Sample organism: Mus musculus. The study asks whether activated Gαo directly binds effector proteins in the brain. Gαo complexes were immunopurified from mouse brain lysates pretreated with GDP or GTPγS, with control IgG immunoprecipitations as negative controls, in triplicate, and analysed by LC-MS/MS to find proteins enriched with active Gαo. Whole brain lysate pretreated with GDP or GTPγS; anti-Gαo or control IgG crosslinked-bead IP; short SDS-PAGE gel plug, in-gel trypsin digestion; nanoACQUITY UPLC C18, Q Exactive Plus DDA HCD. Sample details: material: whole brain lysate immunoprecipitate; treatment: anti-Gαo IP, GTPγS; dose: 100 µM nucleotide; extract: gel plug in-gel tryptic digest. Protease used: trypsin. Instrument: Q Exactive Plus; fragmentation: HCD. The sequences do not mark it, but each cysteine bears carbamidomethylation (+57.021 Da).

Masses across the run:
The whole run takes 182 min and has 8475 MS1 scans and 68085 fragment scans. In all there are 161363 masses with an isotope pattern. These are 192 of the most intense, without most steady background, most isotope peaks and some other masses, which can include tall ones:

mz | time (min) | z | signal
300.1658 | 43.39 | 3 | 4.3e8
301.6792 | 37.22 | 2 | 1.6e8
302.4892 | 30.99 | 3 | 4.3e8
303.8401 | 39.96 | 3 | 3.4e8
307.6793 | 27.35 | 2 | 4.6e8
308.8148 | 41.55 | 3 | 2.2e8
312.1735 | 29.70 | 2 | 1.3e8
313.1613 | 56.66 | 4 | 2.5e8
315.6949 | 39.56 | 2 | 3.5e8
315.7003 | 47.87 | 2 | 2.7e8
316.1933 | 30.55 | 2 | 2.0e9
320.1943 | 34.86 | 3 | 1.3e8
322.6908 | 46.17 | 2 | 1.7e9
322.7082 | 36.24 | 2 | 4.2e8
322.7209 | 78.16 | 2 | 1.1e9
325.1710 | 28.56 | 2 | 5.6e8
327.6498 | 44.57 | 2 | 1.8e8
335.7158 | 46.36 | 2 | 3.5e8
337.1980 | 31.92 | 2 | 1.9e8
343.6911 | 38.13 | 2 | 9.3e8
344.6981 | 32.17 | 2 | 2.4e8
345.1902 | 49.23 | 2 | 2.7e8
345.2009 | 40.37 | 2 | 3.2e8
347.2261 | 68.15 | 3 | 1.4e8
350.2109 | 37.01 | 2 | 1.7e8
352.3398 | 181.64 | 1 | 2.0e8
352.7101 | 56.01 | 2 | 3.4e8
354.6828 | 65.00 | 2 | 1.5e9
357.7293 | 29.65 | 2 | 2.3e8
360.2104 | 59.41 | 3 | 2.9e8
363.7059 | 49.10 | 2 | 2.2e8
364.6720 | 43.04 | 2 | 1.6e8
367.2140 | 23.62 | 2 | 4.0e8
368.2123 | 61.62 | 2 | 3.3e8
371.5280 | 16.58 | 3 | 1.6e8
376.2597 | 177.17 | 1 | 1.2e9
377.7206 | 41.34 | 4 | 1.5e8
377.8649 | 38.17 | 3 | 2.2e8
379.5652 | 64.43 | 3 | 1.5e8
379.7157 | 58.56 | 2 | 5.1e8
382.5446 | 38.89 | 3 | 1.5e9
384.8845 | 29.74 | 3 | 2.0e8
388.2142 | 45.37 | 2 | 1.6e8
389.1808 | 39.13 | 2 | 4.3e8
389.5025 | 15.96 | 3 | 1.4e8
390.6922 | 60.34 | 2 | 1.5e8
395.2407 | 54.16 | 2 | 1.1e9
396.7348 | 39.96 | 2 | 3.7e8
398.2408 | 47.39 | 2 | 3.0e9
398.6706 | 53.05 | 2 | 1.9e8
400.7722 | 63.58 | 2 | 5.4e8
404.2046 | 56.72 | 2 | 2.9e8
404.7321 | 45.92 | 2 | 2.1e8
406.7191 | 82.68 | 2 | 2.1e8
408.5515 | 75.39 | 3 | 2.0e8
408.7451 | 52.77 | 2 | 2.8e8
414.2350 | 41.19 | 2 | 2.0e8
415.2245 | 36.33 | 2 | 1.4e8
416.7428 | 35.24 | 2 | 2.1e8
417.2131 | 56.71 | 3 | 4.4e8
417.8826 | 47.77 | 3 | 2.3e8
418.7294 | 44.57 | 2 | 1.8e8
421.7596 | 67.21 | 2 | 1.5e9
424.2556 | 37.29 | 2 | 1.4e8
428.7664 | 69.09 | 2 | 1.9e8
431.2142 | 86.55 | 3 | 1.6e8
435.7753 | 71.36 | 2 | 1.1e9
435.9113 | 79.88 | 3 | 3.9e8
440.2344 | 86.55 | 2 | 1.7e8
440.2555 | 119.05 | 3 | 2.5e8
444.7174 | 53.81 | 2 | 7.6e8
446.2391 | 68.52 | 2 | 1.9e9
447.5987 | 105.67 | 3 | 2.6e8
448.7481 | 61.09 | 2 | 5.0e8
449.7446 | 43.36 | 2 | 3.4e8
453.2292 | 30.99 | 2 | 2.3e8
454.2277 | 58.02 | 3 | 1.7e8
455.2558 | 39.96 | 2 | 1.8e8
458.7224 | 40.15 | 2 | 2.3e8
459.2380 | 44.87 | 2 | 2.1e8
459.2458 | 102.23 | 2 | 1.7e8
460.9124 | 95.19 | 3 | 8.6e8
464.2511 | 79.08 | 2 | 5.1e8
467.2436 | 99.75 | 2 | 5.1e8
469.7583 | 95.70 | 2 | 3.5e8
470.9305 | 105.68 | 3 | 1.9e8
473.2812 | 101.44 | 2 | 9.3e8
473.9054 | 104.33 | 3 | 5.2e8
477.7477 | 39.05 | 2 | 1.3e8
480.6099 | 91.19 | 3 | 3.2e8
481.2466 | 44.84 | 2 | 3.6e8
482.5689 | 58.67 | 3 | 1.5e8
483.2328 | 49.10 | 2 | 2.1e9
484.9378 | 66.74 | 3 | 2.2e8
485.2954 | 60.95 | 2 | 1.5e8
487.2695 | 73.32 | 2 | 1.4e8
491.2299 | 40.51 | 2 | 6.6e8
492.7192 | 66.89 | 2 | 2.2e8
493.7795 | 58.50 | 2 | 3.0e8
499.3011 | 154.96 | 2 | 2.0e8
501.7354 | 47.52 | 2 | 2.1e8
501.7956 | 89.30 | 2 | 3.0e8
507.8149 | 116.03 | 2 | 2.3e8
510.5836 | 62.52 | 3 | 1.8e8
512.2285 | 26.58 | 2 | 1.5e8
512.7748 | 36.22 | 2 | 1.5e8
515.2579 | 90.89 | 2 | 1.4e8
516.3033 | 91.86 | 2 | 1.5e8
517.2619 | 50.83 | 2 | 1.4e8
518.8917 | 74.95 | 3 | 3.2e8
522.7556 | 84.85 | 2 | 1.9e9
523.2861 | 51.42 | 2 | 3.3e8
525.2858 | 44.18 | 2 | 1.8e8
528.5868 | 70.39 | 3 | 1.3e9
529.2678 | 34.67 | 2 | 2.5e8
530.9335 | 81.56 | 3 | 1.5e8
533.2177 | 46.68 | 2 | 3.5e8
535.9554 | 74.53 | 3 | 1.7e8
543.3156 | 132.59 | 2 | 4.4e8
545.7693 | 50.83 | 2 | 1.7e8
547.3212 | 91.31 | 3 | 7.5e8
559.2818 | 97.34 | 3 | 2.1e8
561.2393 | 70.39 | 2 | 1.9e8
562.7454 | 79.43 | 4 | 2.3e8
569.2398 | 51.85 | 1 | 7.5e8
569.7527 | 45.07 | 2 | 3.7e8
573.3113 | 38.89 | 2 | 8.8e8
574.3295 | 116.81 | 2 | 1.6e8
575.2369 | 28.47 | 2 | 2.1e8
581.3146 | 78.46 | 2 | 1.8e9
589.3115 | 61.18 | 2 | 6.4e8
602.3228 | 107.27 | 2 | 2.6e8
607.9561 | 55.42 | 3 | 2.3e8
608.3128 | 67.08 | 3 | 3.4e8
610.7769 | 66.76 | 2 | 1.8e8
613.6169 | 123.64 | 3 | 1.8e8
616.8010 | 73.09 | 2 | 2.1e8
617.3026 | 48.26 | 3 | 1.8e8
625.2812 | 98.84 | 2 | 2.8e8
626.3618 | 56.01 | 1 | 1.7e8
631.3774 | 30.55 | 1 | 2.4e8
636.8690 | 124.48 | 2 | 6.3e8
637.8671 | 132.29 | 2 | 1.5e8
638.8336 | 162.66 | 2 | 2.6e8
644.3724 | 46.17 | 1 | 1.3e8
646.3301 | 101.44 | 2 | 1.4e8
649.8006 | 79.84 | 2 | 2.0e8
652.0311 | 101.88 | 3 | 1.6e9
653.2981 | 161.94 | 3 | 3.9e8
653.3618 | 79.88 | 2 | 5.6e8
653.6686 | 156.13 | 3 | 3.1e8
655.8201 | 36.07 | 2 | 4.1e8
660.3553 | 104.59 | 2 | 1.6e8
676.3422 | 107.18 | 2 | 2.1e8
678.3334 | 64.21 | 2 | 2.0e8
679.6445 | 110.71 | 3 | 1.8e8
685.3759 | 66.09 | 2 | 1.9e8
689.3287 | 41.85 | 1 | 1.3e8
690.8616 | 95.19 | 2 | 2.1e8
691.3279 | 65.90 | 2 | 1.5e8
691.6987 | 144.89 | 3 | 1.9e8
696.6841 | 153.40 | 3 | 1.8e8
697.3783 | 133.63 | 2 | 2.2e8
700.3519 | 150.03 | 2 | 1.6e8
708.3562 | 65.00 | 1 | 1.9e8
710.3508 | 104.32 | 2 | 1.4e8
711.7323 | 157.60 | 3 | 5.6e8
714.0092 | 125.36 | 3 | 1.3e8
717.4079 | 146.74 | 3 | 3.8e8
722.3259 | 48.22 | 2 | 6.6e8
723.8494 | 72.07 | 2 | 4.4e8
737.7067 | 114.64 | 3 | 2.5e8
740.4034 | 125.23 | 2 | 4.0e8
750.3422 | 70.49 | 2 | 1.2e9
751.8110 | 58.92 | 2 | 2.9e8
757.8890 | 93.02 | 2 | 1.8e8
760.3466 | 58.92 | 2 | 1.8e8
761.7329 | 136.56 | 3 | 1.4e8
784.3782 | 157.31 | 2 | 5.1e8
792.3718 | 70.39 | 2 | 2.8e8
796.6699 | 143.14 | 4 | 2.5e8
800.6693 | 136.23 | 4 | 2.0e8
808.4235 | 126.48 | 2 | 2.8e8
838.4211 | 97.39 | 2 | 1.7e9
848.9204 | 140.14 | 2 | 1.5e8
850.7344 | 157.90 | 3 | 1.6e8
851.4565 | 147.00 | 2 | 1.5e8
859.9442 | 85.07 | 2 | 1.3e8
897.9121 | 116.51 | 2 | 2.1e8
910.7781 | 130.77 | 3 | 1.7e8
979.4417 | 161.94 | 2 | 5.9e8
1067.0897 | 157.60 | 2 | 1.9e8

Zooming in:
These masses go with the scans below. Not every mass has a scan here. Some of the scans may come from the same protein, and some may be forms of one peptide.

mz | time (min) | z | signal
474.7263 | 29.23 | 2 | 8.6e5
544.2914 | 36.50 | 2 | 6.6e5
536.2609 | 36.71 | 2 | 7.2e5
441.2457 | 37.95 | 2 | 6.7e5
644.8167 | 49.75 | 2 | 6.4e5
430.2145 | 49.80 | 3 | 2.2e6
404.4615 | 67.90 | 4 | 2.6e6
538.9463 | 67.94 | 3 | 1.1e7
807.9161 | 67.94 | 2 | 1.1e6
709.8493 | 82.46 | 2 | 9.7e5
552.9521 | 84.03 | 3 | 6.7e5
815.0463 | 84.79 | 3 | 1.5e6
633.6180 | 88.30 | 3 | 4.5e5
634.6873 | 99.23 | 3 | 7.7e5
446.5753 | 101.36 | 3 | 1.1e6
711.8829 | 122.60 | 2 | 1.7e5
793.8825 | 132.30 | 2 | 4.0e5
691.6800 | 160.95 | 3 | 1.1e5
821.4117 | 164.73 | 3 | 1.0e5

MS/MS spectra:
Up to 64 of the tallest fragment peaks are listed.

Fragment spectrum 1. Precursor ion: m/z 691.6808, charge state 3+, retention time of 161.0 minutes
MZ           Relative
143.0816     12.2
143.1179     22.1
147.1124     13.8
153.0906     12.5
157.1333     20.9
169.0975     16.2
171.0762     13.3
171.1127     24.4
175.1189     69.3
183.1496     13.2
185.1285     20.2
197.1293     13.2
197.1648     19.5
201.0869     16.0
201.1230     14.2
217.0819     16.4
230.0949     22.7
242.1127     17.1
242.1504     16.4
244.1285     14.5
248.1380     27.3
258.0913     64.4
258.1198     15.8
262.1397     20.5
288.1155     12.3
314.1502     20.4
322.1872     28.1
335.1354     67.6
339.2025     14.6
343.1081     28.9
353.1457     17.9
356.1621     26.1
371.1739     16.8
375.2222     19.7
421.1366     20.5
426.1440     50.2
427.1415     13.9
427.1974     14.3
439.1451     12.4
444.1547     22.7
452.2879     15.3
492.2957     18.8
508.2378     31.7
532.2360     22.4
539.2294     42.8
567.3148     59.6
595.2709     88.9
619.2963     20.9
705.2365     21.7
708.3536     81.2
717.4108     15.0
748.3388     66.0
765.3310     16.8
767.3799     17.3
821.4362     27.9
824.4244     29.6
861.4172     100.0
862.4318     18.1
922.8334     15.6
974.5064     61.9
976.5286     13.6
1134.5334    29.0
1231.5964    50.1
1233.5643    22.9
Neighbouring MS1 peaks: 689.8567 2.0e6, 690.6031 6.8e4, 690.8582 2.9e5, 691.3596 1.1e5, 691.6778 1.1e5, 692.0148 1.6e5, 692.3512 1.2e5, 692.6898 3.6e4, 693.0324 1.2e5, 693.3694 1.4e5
Rank 1: QFPALGLDPCLLEDELDK
Certainty: very high
Fragment ions:
ion	m/z
y7+	861.4172
y6+	748.3388
y8+	974.5064
internal PALGLD	567.3148
y10+	1231.5964
b8-H2O+	824.4244
y9+	1134.5334
a2+	248.1380
b3-NH3+	356.1621
y5+	619.2963
y2+	262.1397
y3+	375.2222
internal PCL	371.1739
internal ALG	242.1504
b2-H2O+	258.1198
internal PALGL	452.2879
internal PALG	339.2025
y2-H2O+	244.1285
b4-NH3+	427.1974
y1+	147.1124

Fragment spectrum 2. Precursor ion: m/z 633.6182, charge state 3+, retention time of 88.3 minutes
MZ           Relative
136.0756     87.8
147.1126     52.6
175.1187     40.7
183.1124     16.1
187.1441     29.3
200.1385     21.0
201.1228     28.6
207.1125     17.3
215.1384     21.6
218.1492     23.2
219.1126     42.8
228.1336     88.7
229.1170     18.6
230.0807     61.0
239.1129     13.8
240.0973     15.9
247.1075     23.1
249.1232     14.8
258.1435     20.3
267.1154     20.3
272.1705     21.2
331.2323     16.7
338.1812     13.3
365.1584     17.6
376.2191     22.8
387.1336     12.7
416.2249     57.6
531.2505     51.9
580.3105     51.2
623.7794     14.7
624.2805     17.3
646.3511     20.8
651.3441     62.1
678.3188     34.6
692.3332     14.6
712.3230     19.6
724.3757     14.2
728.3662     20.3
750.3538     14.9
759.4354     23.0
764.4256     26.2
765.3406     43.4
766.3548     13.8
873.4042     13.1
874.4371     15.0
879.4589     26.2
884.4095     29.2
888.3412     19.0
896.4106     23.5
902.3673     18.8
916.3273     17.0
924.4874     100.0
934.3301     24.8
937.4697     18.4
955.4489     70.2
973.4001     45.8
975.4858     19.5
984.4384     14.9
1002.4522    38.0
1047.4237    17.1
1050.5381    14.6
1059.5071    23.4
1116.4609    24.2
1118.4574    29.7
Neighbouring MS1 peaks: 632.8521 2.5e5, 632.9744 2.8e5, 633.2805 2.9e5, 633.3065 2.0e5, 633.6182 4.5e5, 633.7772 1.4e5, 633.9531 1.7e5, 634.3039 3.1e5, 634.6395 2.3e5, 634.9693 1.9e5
Rank 1: EALHTTGYEMSFN(+0.98)GSPR with an M+1 precursor
Certainty: moderate
Fragment ions:
ion	m/z
imm Y	136.0756
y4+	416.2249
y5+	531.2505
y1+	175.1187
b9+	1002.4522
y6+	678.3188
y2+	272.1705
b9-H2O+	984.4384
b7-H2O+	692.3332
b8+	873.4042

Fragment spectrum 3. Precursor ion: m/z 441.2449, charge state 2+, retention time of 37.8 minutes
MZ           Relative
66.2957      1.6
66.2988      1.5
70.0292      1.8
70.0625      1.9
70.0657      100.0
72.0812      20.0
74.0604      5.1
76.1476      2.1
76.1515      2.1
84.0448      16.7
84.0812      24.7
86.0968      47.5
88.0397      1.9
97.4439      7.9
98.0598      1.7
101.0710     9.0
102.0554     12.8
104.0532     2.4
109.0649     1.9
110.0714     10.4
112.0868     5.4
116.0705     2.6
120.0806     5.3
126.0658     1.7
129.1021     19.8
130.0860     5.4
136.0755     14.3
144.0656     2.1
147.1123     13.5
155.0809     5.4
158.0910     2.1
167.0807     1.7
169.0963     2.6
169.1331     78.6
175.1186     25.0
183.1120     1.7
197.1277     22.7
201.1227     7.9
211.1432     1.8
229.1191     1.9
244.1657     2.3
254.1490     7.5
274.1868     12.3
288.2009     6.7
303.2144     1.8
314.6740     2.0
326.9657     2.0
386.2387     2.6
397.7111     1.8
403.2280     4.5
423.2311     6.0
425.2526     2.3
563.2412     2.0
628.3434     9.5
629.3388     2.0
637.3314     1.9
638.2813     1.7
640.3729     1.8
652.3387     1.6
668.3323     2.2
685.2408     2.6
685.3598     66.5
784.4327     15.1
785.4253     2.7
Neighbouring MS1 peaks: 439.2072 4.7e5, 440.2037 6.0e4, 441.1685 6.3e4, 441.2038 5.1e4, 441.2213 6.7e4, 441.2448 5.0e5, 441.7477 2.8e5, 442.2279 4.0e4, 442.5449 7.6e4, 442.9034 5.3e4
Rank 1: PVGPQEVR
Certainty: very high
Fragment ions:
ion	m/z
imm P	70.0657
a2+	169.1331
y6+	685.3598
y1+	175.1186
b2+	197.1277
imm V	72.0812
imm E-H2O	84.0448
y7+	784.4327
imm E	102.0554
y2+	274.1868
y5+	628.3434
imm Q	101.0710
internal EV-CO	201.1227
b3+	254.1490
imm R-NH3	112.0868
internal GP	155.0809
y3+	403.2280
y6-NH3+	668.3323
y1-NH3+	158.0910
y5++	314.6740
internal EV	229.1191

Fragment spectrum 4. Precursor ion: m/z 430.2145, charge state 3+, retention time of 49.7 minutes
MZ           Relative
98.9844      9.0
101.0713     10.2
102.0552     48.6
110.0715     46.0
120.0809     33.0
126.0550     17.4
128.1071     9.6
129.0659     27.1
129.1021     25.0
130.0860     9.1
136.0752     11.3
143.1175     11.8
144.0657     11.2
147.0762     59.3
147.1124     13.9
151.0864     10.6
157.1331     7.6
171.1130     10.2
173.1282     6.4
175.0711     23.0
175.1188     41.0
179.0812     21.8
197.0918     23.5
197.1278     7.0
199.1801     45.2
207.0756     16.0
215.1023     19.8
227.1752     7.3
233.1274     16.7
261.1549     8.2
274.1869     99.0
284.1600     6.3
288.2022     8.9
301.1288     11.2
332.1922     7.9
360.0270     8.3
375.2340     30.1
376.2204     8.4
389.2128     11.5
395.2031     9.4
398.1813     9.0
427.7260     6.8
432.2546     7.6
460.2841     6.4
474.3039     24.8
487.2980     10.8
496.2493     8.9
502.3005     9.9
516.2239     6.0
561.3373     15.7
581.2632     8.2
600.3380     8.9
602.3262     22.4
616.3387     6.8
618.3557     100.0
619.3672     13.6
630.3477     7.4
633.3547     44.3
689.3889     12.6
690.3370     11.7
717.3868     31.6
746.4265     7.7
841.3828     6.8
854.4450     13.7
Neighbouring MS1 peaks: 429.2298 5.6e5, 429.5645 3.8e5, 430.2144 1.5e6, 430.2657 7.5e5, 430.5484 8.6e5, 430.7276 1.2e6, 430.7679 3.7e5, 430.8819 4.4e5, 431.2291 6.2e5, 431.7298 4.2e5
Rank 1: SSPYHSQLDVR
Certainty: very high
Fragment ions:
ion	m/z
y2+	274.1869
a2+	147.0762
imm H	110.0715
y1+	175.1188
y6+	717.3868
b2+	175.0711
y7+	854.4450
y3+	389.2128
imm Y	136.0752
imm Q	101.0713
y4+	502.3005
internal PYH	398.1813
y7++	427.7260

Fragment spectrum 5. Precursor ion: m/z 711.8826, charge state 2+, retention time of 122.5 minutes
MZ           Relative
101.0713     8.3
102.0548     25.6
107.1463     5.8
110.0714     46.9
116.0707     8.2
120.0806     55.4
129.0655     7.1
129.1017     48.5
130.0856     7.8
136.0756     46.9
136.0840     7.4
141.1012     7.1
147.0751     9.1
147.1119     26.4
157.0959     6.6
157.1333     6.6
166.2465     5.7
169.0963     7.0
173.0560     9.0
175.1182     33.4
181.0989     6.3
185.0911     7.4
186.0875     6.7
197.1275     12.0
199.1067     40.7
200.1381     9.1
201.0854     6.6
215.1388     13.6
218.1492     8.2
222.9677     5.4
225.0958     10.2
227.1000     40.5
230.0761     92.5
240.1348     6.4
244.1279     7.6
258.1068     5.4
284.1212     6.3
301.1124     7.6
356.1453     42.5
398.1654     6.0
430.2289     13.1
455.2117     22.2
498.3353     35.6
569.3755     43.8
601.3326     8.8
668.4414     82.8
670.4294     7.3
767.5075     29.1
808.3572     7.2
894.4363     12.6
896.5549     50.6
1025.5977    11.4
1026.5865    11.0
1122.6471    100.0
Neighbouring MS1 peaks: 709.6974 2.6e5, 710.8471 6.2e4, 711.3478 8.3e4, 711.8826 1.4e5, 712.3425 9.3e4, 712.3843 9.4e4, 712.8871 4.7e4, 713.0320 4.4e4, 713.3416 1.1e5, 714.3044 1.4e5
Rank 1: DGGAPEEVVAPLLR
Certainty: very high
Fragment ions:
ion	m/z
y10+	1122.6471
b3+	230.0761
y6+	668.4414
y8+	896.5549
y5+	569.3755
internal PEE	356.1453
internal PE-CO	199.1067
internal PE	227.1000
y4+	498.3353
y1+	175.1182
y7+	767.5075
imm E	102.0548
internal PEEV	455.2117
y9+	1025.5977
b2+	173.0560
internal GA-CO	101.0713
b4+	301.1124
internal GA	129.0655
internal AP-CO	141.1012
internal AP	169.0963
internal GGA	186.0875
b5+	398.1654

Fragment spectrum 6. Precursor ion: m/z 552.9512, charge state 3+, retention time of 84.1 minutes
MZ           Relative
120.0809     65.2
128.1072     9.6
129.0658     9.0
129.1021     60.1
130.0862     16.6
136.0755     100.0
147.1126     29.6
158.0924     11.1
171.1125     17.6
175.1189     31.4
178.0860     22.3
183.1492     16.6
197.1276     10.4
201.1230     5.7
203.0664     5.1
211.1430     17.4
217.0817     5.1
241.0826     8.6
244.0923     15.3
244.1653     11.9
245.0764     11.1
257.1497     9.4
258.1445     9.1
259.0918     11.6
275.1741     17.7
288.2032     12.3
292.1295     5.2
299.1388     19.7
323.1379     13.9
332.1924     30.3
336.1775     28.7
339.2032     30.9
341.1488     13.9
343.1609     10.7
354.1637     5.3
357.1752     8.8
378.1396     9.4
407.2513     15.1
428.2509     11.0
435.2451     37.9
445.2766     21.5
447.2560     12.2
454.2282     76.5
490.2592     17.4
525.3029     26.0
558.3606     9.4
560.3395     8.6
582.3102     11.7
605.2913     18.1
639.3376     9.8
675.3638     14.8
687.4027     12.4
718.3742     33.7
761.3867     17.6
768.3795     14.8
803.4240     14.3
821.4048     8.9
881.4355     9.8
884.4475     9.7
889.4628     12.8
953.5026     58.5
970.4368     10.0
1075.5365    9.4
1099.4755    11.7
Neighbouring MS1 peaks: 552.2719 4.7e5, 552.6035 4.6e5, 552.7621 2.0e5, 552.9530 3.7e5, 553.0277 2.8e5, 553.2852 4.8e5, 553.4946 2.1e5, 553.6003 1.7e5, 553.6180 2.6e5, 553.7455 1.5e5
Rank 1: (+42.01)-RHVFGESDELIGQK
Certainty: high
Fragment ions:
ion	m/z
imm F	120.0809
y1-H2O+	129.1021
b3+	435.2451
y3+	332.1924
y1+	147.1126
b2+	336.1775
y4+	445.2766
y2+	275.1741
y1-NH3+	130.0862
a3+	407.2513
b6+	768.3795
y8+	889.4628
y6+	687.4027
b4+	582.3102
b9+	1099.4755
y4-NH3+	428.2509
b8+	970.4368
b5+	639.3376
y5+	558.3606
y2-NH3+	258.1445

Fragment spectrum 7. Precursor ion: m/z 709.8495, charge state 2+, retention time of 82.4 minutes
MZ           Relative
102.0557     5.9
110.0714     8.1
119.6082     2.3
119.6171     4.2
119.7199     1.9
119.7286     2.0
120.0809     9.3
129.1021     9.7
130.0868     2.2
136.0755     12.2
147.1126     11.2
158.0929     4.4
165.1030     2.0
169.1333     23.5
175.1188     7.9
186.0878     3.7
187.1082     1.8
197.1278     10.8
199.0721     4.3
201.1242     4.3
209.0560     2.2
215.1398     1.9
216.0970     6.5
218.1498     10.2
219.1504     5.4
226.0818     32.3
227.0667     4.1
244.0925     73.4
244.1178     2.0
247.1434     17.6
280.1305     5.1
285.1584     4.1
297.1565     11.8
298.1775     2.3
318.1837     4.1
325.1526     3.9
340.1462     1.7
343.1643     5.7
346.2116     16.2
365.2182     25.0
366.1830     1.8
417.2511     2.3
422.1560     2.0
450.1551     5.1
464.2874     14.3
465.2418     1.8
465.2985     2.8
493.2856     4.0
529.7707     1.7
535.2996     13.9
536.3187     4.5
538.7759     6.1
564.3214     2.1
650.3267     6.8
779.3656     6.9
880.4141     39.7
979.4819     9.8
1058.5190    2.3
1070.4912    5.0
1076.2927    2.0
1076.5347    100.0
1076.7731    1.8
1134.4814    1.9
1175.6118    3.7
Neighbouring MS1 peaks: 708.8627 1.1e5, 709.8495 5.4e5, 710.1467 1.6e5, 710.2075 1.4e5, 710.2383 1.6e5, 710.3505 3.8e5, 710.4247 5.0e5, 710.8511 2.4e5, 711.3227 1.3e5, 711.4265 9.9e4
Rank 1: ENVPVTEDNFVR
Certainty: very high
Fragment ions:
ion	m/z
y9+	1076.5347
b2+	244.0925
y7+	880.4141
b2-H2O+	226.0818
internal VP-CO	169.1333
internal FV	247.1434
y4+	535.2996
internal VP	197.1278
y8+	979.4819
imm F	120.0809
y1+	175.1188
y6+	779.3656
y5+	650.3267
a2+	216.0970
y9++	538.7759
a1+	102.0557
b3+	343.1643
internal FV-CO	219.1504
y1-NH3+	158.0929
internal VT	201.1242
b2-NH3+	227.0667
b3-H2O+	325.1526
y10+	1175.6118
y9-H2O+	1058.5190
internal PVT	298.1775
y9-H2O++	529.7707

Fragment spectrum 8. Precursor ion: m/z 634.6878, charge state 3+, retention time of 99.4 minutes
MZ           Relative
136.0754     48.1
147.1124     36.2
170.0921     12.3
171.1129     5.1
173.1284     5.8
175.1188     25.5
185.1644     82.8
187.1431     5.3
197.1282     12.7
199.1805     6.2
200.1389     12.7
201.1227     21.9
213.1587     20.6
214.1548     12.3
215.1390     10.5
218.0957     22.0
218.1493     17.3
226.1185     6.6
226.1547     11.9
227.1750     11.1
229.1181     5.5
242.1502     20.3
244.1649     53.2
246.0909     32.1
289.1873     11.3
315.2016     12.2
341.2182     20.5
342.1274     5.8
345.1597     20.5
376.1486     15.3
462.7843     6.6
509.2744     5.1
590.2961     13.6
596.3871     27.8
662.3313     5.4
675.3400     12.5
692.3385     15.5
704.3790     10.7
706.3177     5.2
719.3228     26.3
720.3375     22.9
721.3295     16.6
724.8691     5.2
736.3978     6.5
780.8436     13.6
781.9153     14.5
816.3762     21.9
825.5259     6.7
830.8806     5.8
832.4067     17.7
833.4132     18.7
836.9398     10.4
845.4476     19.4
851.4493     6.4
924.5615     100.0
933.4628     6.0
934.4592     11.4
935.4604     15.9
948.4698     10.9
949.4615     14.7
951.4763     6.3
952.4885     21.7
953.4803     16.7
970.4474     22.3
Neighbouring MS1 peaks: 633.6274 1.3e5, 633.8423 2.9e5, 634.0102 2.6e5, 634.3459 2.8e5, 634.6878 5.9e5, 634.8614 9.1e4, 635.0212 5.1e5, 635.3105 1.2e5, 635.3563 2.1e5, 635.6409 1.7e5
Rank 1: VIQIVINRDDVQGYAAK
Certainty: very high
Fragment ions:
ion	m/z
a2+	185.1644
imm Y	136.0754
y1+	147.1124
y2-NH3+	201.1227
b2+	213.1587
b3+	341.2182
y15++	845.4476
y8-H2O+	833.4132
y2+	218.1493
y2-H2O+	200.1389
y12++	675.3400
y3+	289.1873
y15-NH3++	836.9398
y7+	736.3978
y13++	724.8691
y5+	509.2744

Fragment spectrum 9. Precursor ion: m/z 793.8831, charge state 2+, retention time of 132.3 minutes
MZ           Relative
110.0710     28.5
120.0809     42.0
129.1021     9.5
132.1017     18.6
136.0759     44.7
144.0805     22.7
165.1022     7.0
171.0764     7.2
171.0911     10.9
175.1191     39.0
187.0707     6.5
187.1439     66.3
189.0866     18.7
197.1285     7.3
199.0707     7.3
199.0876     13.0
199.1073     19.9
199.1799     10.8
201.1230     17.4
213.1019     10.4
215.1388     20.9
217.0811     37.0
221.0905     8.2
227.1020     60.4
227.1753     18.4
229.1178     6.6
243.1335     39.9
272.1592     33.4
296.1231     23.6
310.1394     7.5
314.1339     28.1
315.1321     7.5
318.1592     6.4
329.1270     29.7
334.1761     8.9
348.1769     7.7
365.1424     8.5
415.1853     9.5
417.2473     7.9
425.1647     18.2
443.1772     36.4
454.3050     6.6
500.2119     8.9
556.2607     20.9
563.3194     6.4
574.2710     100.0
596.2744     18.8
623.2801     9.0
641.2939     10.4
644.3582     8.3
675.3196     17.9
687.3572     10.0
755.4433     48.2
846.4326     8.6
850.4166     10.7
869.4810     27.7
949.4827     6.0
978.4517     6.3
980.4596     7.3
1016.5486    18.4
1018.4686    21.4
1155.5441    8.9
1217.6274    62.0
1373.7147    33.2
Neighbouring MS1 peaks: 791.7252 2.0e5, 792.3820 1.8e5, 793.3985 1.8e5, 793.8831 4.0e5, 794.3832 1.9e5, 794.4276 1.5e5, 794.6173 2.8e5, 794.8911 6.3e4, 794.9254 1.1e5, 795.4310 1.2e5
Rank 1: YGSGYLLASTPESEL
Certainty: very high
Fragment ions:
ion	m/z
y5+	574.2710
imm Y	136.0759
y2-H2O+	243.1335
internal PESE	443.1772
internal PES	314.1339
internal PES-H2O	296.1231
y5-H2O+	556.2607
y1+	132.1017
y6+	675.3196
b6+	641.2939
b6-H2O+	623.2801
internal GYL	334.1761
b4+	365.1424
b2+	221.0905
y3+	348.1769
Probably mixed in: TIGVSNFNPLQIER (2+, m/z 794.43): y1+ 175.1191, b2+ 215.1388, b3+ 272.1592, y3+ 417.2473, y6+ 755.4433, y7+ 869.4810, y8+ 1016.5486, y10+ 1217.6274, y12+ 1373.7147

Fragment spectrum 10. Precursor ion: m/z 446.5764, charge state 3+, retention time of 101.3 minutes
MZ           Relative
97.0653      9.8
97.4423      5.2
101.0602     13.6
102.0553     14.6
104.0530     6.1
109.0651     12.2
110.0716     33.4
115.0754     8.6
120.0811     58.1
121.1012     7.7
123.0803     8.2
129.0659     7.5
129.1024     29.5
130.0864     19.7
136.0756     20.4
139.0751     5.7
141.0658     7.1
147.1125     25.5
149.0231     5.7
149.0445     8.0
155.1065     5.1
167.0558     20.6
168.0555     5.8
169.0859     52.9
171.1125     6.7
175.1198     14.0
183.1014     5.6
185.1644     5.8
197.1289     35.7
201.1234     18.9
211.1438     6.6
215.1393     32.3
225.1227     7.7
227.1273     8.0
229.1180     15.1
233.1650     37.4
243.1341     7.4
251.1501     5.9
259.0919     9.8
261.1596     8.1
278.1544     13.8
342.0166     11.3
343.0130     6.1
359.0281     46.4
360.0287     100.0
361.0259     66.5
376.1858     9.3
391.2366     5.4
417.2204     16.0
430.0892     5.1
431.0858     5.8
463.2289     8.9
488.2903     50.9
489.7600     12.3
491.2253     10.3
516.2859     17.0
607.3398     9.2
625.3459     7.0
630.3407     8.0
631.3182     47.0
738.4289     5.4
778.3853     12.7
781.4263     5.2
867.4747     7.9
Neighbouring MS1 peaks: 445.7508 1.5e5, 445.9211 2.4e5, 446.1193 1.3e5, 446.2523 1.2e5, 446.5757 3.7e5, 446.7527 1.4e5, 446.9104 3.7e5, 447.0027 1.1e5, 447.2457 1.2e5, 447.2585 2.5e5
Rank 1: ELVEELHPLMK
Certainty: very high
Fragment ions:
ion	m/z
y4+	488.2903
imm H	110.0716
a2+	215.1393
y1-H2O+	129.1024
y1+	147.1125
y1-NH3+	130.0864
a1+	102.0553
y2+	278.1544
y8-H2O++	489.7600
y7+	867.4747
b2-H2O+	225.1227
b2+	243.1341
y5+	625.3459
imm M	104.0530
y3+	391.2366
y6+	738.4289

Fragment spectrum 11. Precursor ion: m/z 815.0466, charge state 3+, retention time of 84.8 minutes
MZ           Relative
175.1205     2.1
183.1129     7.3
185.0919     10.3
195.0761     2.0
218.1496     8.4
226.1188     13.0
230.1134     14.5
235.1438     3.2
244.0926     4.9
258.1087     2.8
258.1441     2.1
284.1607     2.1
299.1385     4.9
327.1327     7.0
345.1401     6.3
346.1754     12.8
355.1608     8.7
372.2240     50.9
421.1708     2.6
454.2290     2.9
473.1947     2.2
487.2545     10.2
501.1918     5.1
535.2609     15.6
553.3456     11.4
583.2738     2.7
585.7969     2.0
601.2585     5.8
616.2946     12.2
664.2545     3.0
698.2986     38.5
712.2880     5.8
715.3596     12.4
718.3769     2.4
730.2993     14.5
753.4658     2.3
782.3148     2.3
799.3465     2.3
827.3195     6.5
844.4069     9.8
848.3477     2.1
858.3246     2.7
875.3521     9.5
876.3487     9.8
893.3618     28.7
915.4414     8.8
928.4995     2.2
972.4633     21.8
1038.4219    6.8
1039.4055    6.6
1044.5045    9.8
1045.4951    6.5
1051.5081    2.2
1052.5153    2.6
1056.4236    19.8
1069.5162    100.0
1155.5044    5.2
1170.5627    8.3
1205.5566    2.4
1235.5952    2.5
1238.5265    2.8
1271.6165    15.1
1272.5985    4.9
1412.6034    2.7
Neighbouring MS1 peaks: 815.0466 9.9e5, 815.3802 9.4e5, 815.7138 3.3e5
Rank 1: no confident match

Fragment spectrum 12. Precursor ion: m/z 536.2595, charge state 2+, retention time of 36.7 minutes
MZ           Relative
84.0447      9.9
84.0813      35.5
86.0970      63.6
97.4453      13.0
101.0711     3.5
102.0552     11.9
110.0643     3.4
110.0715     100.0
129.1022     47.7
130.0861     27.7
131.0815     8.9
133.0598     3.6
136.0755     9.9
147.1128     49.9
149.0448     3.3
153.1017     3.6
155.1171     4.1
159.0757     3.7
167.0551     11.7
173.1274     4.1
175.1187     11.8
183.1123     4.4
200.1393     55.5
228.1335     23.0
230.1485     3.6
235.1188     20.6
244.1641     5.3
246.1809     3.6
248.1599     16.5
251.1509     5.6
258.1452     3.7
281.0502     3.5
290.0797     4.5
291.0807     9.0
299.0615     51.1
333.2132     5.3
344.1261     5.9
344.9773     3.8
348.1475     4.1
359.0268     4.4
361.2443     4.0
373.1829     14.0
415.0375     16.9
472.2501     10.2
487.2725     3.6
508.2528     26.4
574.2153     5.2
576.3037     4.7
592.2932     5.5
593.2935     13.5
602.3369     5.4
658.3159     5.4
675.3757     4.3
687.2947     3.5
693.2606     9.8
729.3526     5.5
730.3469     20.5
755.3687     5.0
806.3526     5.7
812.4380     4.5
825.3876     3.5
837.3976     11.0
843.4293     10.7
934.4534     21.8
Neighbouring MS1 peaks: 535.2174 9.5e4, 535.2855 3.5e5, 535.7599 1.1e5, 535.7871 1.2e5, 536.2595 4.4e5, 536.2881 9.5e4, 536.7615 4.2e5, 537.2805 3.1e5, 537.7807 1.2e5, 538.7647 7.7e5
Rank 1: HPMDTEITK
Certainty: very high
Fragment ions:
ion	m/z
imm H	110.0715
imm L/I	86.0970
y1+	147.1128
y1-H2O+	129.1022
imm K-NH3	84.0813
y1-NH3+	130.0861
y8+	934.4534
b2+	235.1188
y2+	248.1599
imm E	102.0552
y7+	837.3976
imm E-H2O	84.0447
b6-H2O+	693.2606
internal PMD	344.1261
b7-H2O+	806.3526
internal PMDTE	574.2153
b3-H2O+	348.1475
y3+	361.2443
y2-H2O+	230.1485

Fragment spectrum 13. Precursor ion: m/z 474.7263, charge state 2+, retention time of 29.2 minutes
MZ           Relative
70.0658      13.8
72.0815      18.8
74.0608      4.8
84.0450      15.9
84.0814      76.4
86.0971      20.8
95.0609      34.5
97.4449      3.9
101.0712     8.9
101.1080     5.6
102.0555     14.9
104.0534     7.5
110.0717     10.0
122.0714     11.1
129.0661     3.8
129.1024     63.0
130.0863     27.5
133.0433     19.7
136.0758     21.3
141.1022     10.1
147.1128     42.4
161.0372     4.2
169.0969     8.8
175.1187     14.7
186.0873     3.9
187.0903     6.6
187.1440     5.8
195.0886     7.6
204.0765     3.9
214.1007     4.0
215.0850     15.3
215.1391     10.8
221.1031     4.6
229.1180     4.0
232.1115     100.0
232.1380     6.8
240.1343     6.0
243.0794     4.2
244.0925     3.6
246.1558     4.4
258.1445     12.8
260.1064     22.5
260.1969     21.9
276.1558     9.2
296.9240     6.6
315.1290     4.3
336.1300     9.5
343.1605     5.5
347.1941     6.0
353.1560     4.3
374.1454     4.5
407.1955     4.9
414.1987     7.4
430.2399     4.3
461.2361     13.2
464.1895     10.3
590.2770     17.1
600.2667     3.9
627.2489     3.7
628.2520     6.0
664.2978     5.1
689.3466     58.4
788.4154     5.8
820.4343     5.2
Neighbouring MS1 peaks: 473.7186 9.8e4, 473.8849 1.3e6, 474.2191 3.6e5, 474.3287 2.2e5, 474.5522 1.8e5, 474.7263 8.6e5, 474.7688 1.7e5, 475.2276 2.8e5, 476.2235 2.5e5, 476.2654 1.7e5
Rank 1: CVVENAEK
Certainty: very high
Fragment ions:
ion	m/z
a2+	232.1115
imm K-NH3	84.0814
y1-H2O+	129.1024
y6+	689.3466
y1+	147.1128
y1-NH3+	130.0863
b2+	260.1064
a1+	133.0433
imm V	72.0815
y5+	590.2770
imm E-H2O	84.0450
imm E	102.0555
y4+	461.2361
y2-H2O+	258.1445
y2+	276.1558
internal VENA	414.1987
y3+	347.1941
y7+	788.4154
imm K	101.1080
internal VEN	343.1605
internal ENA	315.1290

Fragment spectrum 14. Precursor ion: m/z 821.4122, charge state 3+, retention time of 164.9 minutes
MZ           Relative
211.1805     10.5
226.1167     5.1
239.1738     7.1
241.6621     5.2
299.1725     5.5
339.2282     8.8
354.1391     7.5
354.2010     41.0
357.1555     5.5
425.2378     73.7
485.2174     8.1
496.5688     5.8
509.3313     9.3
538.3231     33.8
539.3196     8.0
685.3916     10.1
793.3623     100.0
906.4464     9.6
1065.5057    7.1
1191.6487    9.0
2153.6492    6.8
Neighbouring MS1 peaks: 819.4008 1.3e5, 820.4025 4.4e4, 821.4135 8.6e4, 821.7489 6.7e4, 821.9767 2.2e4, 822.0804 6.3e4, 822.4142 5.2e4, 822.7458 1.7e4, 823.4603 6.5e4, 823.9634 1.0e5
Rank 1: (+26.02)-VLDALFPCVQGGTTAIPGAFGCGK
Certainty: low
Fragment ions:
ion	m/z
y8+	793.3623
b4+	425.2378
b3+	354.2010
b5+	538.3231
a2+	211.1805
b6+	685.3916
y9+	906.4464
internal PCVQ	485.2174
b2+	239.1738
internal PCV	357.1555
internal PGA	226.1167

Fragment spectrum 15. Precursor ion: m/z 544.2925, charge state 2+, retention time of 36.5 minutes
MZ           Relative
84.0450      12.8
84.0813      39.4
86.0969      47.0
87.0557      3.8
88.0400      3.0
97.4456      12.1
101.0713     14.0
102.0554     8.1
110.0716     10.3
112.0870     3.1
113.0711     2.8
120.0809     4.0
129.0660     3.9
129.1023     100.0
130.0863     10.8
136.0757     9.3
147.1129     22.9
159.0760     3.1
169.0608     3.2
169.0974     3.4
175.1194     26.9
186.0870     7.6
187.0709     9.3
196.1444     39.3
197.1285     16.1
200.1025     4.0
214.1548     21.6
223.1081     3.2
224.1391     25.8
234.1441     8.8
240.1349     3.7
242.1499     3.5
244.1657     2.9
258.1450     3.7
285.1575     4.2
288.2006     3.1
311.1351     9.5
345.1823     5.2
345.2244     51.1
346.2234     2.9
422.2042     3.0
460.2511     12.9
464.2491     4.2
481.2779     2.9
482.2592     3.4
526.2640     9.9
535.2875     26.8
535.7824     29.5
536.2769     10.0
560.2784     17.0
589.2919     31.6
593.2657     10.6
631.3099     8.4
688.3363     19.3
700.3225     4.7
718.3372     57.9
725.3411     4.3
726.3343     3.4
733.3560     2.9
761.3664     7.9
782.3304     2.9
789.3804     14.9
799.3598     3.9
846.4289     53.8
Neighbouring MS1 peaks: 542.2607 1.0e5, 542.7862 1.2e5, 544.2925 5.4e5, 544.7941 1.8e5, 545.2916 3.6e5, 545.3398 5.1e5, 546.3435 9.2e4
Rank 1: QLKEEDGLR
Certainty: very high
Fragment ions:
ion	m/z
y6+	718.3372
y7+	846.4289
y3+	345.2244
imm L/I	86.0969
imm K-NH3	84.0813
y5+	589.2919
p-NH3++	535.7824
y1+	175.1194
p-H2O++	535.2875
b2-H2O+	224.1391
a2+	214.1548
a1+	101.0713
y4+	460.2511
imm E-H2O	84.0450
imm E	102.0554
y6-H2O+	700.3225
b6-H2O+	725.3411
internal KE-H2O	240.1349
internal KE	258.1450
b2+	242.1499
b4-NH3+	482.2592
b6-NH3+	726.3343
imm R-NH3	112.0870
y2+	288.2006
imm D	88.0400
b4-H2O+	481.2779

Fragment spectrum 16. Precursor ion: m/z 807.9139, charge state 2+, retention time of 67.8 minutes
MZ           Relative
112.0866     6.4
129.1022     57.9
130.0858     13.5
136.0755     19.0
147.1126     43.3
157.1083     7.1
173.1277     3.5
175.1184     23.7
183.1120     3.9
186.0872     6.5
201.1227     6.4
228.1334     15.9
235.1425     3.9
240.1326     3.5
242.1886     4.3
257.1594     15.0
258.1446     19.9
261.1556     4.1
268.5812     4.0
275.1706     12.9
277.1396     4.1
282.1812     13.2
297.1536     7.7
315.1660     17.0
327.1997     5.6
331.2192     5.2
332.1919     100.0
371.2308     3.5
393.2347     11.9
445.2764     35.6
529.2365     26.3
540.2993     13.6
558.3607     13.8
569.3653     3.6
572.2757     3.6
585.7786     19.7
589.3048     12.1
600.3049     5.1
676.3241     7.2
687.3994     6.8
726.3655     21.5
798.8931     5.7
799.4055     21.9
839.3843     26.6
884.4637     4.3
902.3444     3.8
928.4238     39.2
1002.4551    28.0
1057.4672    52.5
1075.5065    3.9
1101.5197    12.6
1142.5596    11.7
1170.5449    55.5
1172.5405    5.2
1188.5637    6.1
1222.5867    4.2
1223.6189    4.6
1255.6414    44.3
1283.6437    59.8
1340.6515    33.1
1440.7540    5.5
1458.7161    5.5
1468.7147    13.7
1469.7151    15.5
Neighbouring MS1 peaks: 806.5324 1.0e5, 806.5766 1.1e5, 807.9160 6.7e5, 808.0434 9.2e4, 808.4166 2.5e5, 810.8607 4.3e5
Relative to scan 6, the neutral mass is about 42.02 Da lighter. The peaks in common include that scan's y1+, y2+, y3+, y4+, y5+ and y6+. Shifted by that mass: that scan's b3+ to 393.2347, b4+ to 540.2993, b6+ to 726.3655, b8+ to 928.4238, b9+ to 1057.4672.
Rank 1: RHVFGESDELIGQK
Certainty: very high
Fragment ions:
ion	m/z
y3+	332.1919
b11+	1283.6437
y1-H2O+	129.1022
b10+	1170.5449
b9+	1057.4672
a11+	1255.6414
y1+	147.1126
b8+	928.4238
y4+	445.2764
b12+	1340.6515
b9++	529.2365
p-NH3++	799.4055
b6+	726.3655
y2-NH3+	258.1446
b10++	585.7786
y3-NH3+	315.1660
b13+ isotope	1469.7151
y2-H2O+	257.1594
y5+	558.3607
b13+	1468.7147
b4+	540.2993
y1-NH3+	130.0858
y2+	275.1706
b3+	393.2347
a10+	1142.5596
y6+	687.3994
internal GQ	186.0872
imm R-NH3	112.0866
y13+	1458.7161
y11+	1222.5867
b2-NH3+	277.1396

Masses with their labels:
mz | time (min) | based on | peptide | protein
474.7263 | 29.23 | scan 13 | CVVENAEK | Slc6a17
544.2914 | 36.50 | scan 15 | QLKEEDGLR | Vapb
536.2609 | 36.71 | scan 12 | HPMDTEITK | Ap2a2
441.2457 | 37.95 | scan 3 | PVGPQEVR | Cryzl2
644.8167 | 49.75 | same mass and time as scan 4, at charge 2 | SSPYHSQLDVR | Ablim3
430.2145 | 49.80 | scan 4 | SSPYHSQLDVR | Ablim3
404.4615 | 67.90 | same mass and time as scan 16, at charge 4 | RHVFGESDELIGQK | Tpi1
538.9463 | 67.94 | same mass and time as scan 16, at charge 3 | RHVFGESDELIGQK | Tpi1
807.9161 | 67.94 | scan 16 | RHVFGESDELIGQK | Tpi1
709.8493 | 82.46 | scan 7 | ENVPVTEDNFVR | Cryzl1
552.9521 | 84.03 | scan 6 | (+42.01)-RHVFGESDELIGQK | Tpi1
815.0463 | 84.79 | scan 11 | unknown | -
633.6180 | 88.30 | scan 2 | EALHTTGYEMSFN(+0.98)GSPR with an M+1 precursor (uncertain) | Ablim3, if the peptide is right
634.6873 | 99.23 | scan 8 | VIQIVINRDDVQGYAAK | Ap2a2
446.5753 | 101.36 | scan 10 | ELVEELHPLMK | Fry
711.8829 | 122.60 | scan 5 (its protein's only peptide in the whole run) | DGGAPEEVVAPLLR | Tpgs1 (rests on one peptide)
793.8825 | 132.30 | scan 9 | YGSGYLLASTPESEL | Slc6a17
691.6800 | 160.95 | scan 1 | QFPALGLDPCLLEDELDK | Slc6a17
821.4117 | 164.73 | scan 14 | (+26.02)-VLDALFPCVQGGTTAIPGAFGCGK (only a guess) | Atp6v1a, if the peptide is right

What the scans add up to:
- Scans 1, 9 and 13: 3 peptides of Sodium-dependent neutral amino acid transporter SLC6A17 (Slc6a17, Q8BJI1). These scans cover residues 366-373, 416-433 and 713-727 of its 727 residues.
- Scans 8 and 12: 2 peptides of AP-2 complex subunit alpha-2 (Ap2a2, P17427). These scans cover residues 464-480 and 858-866 of its 938 residues.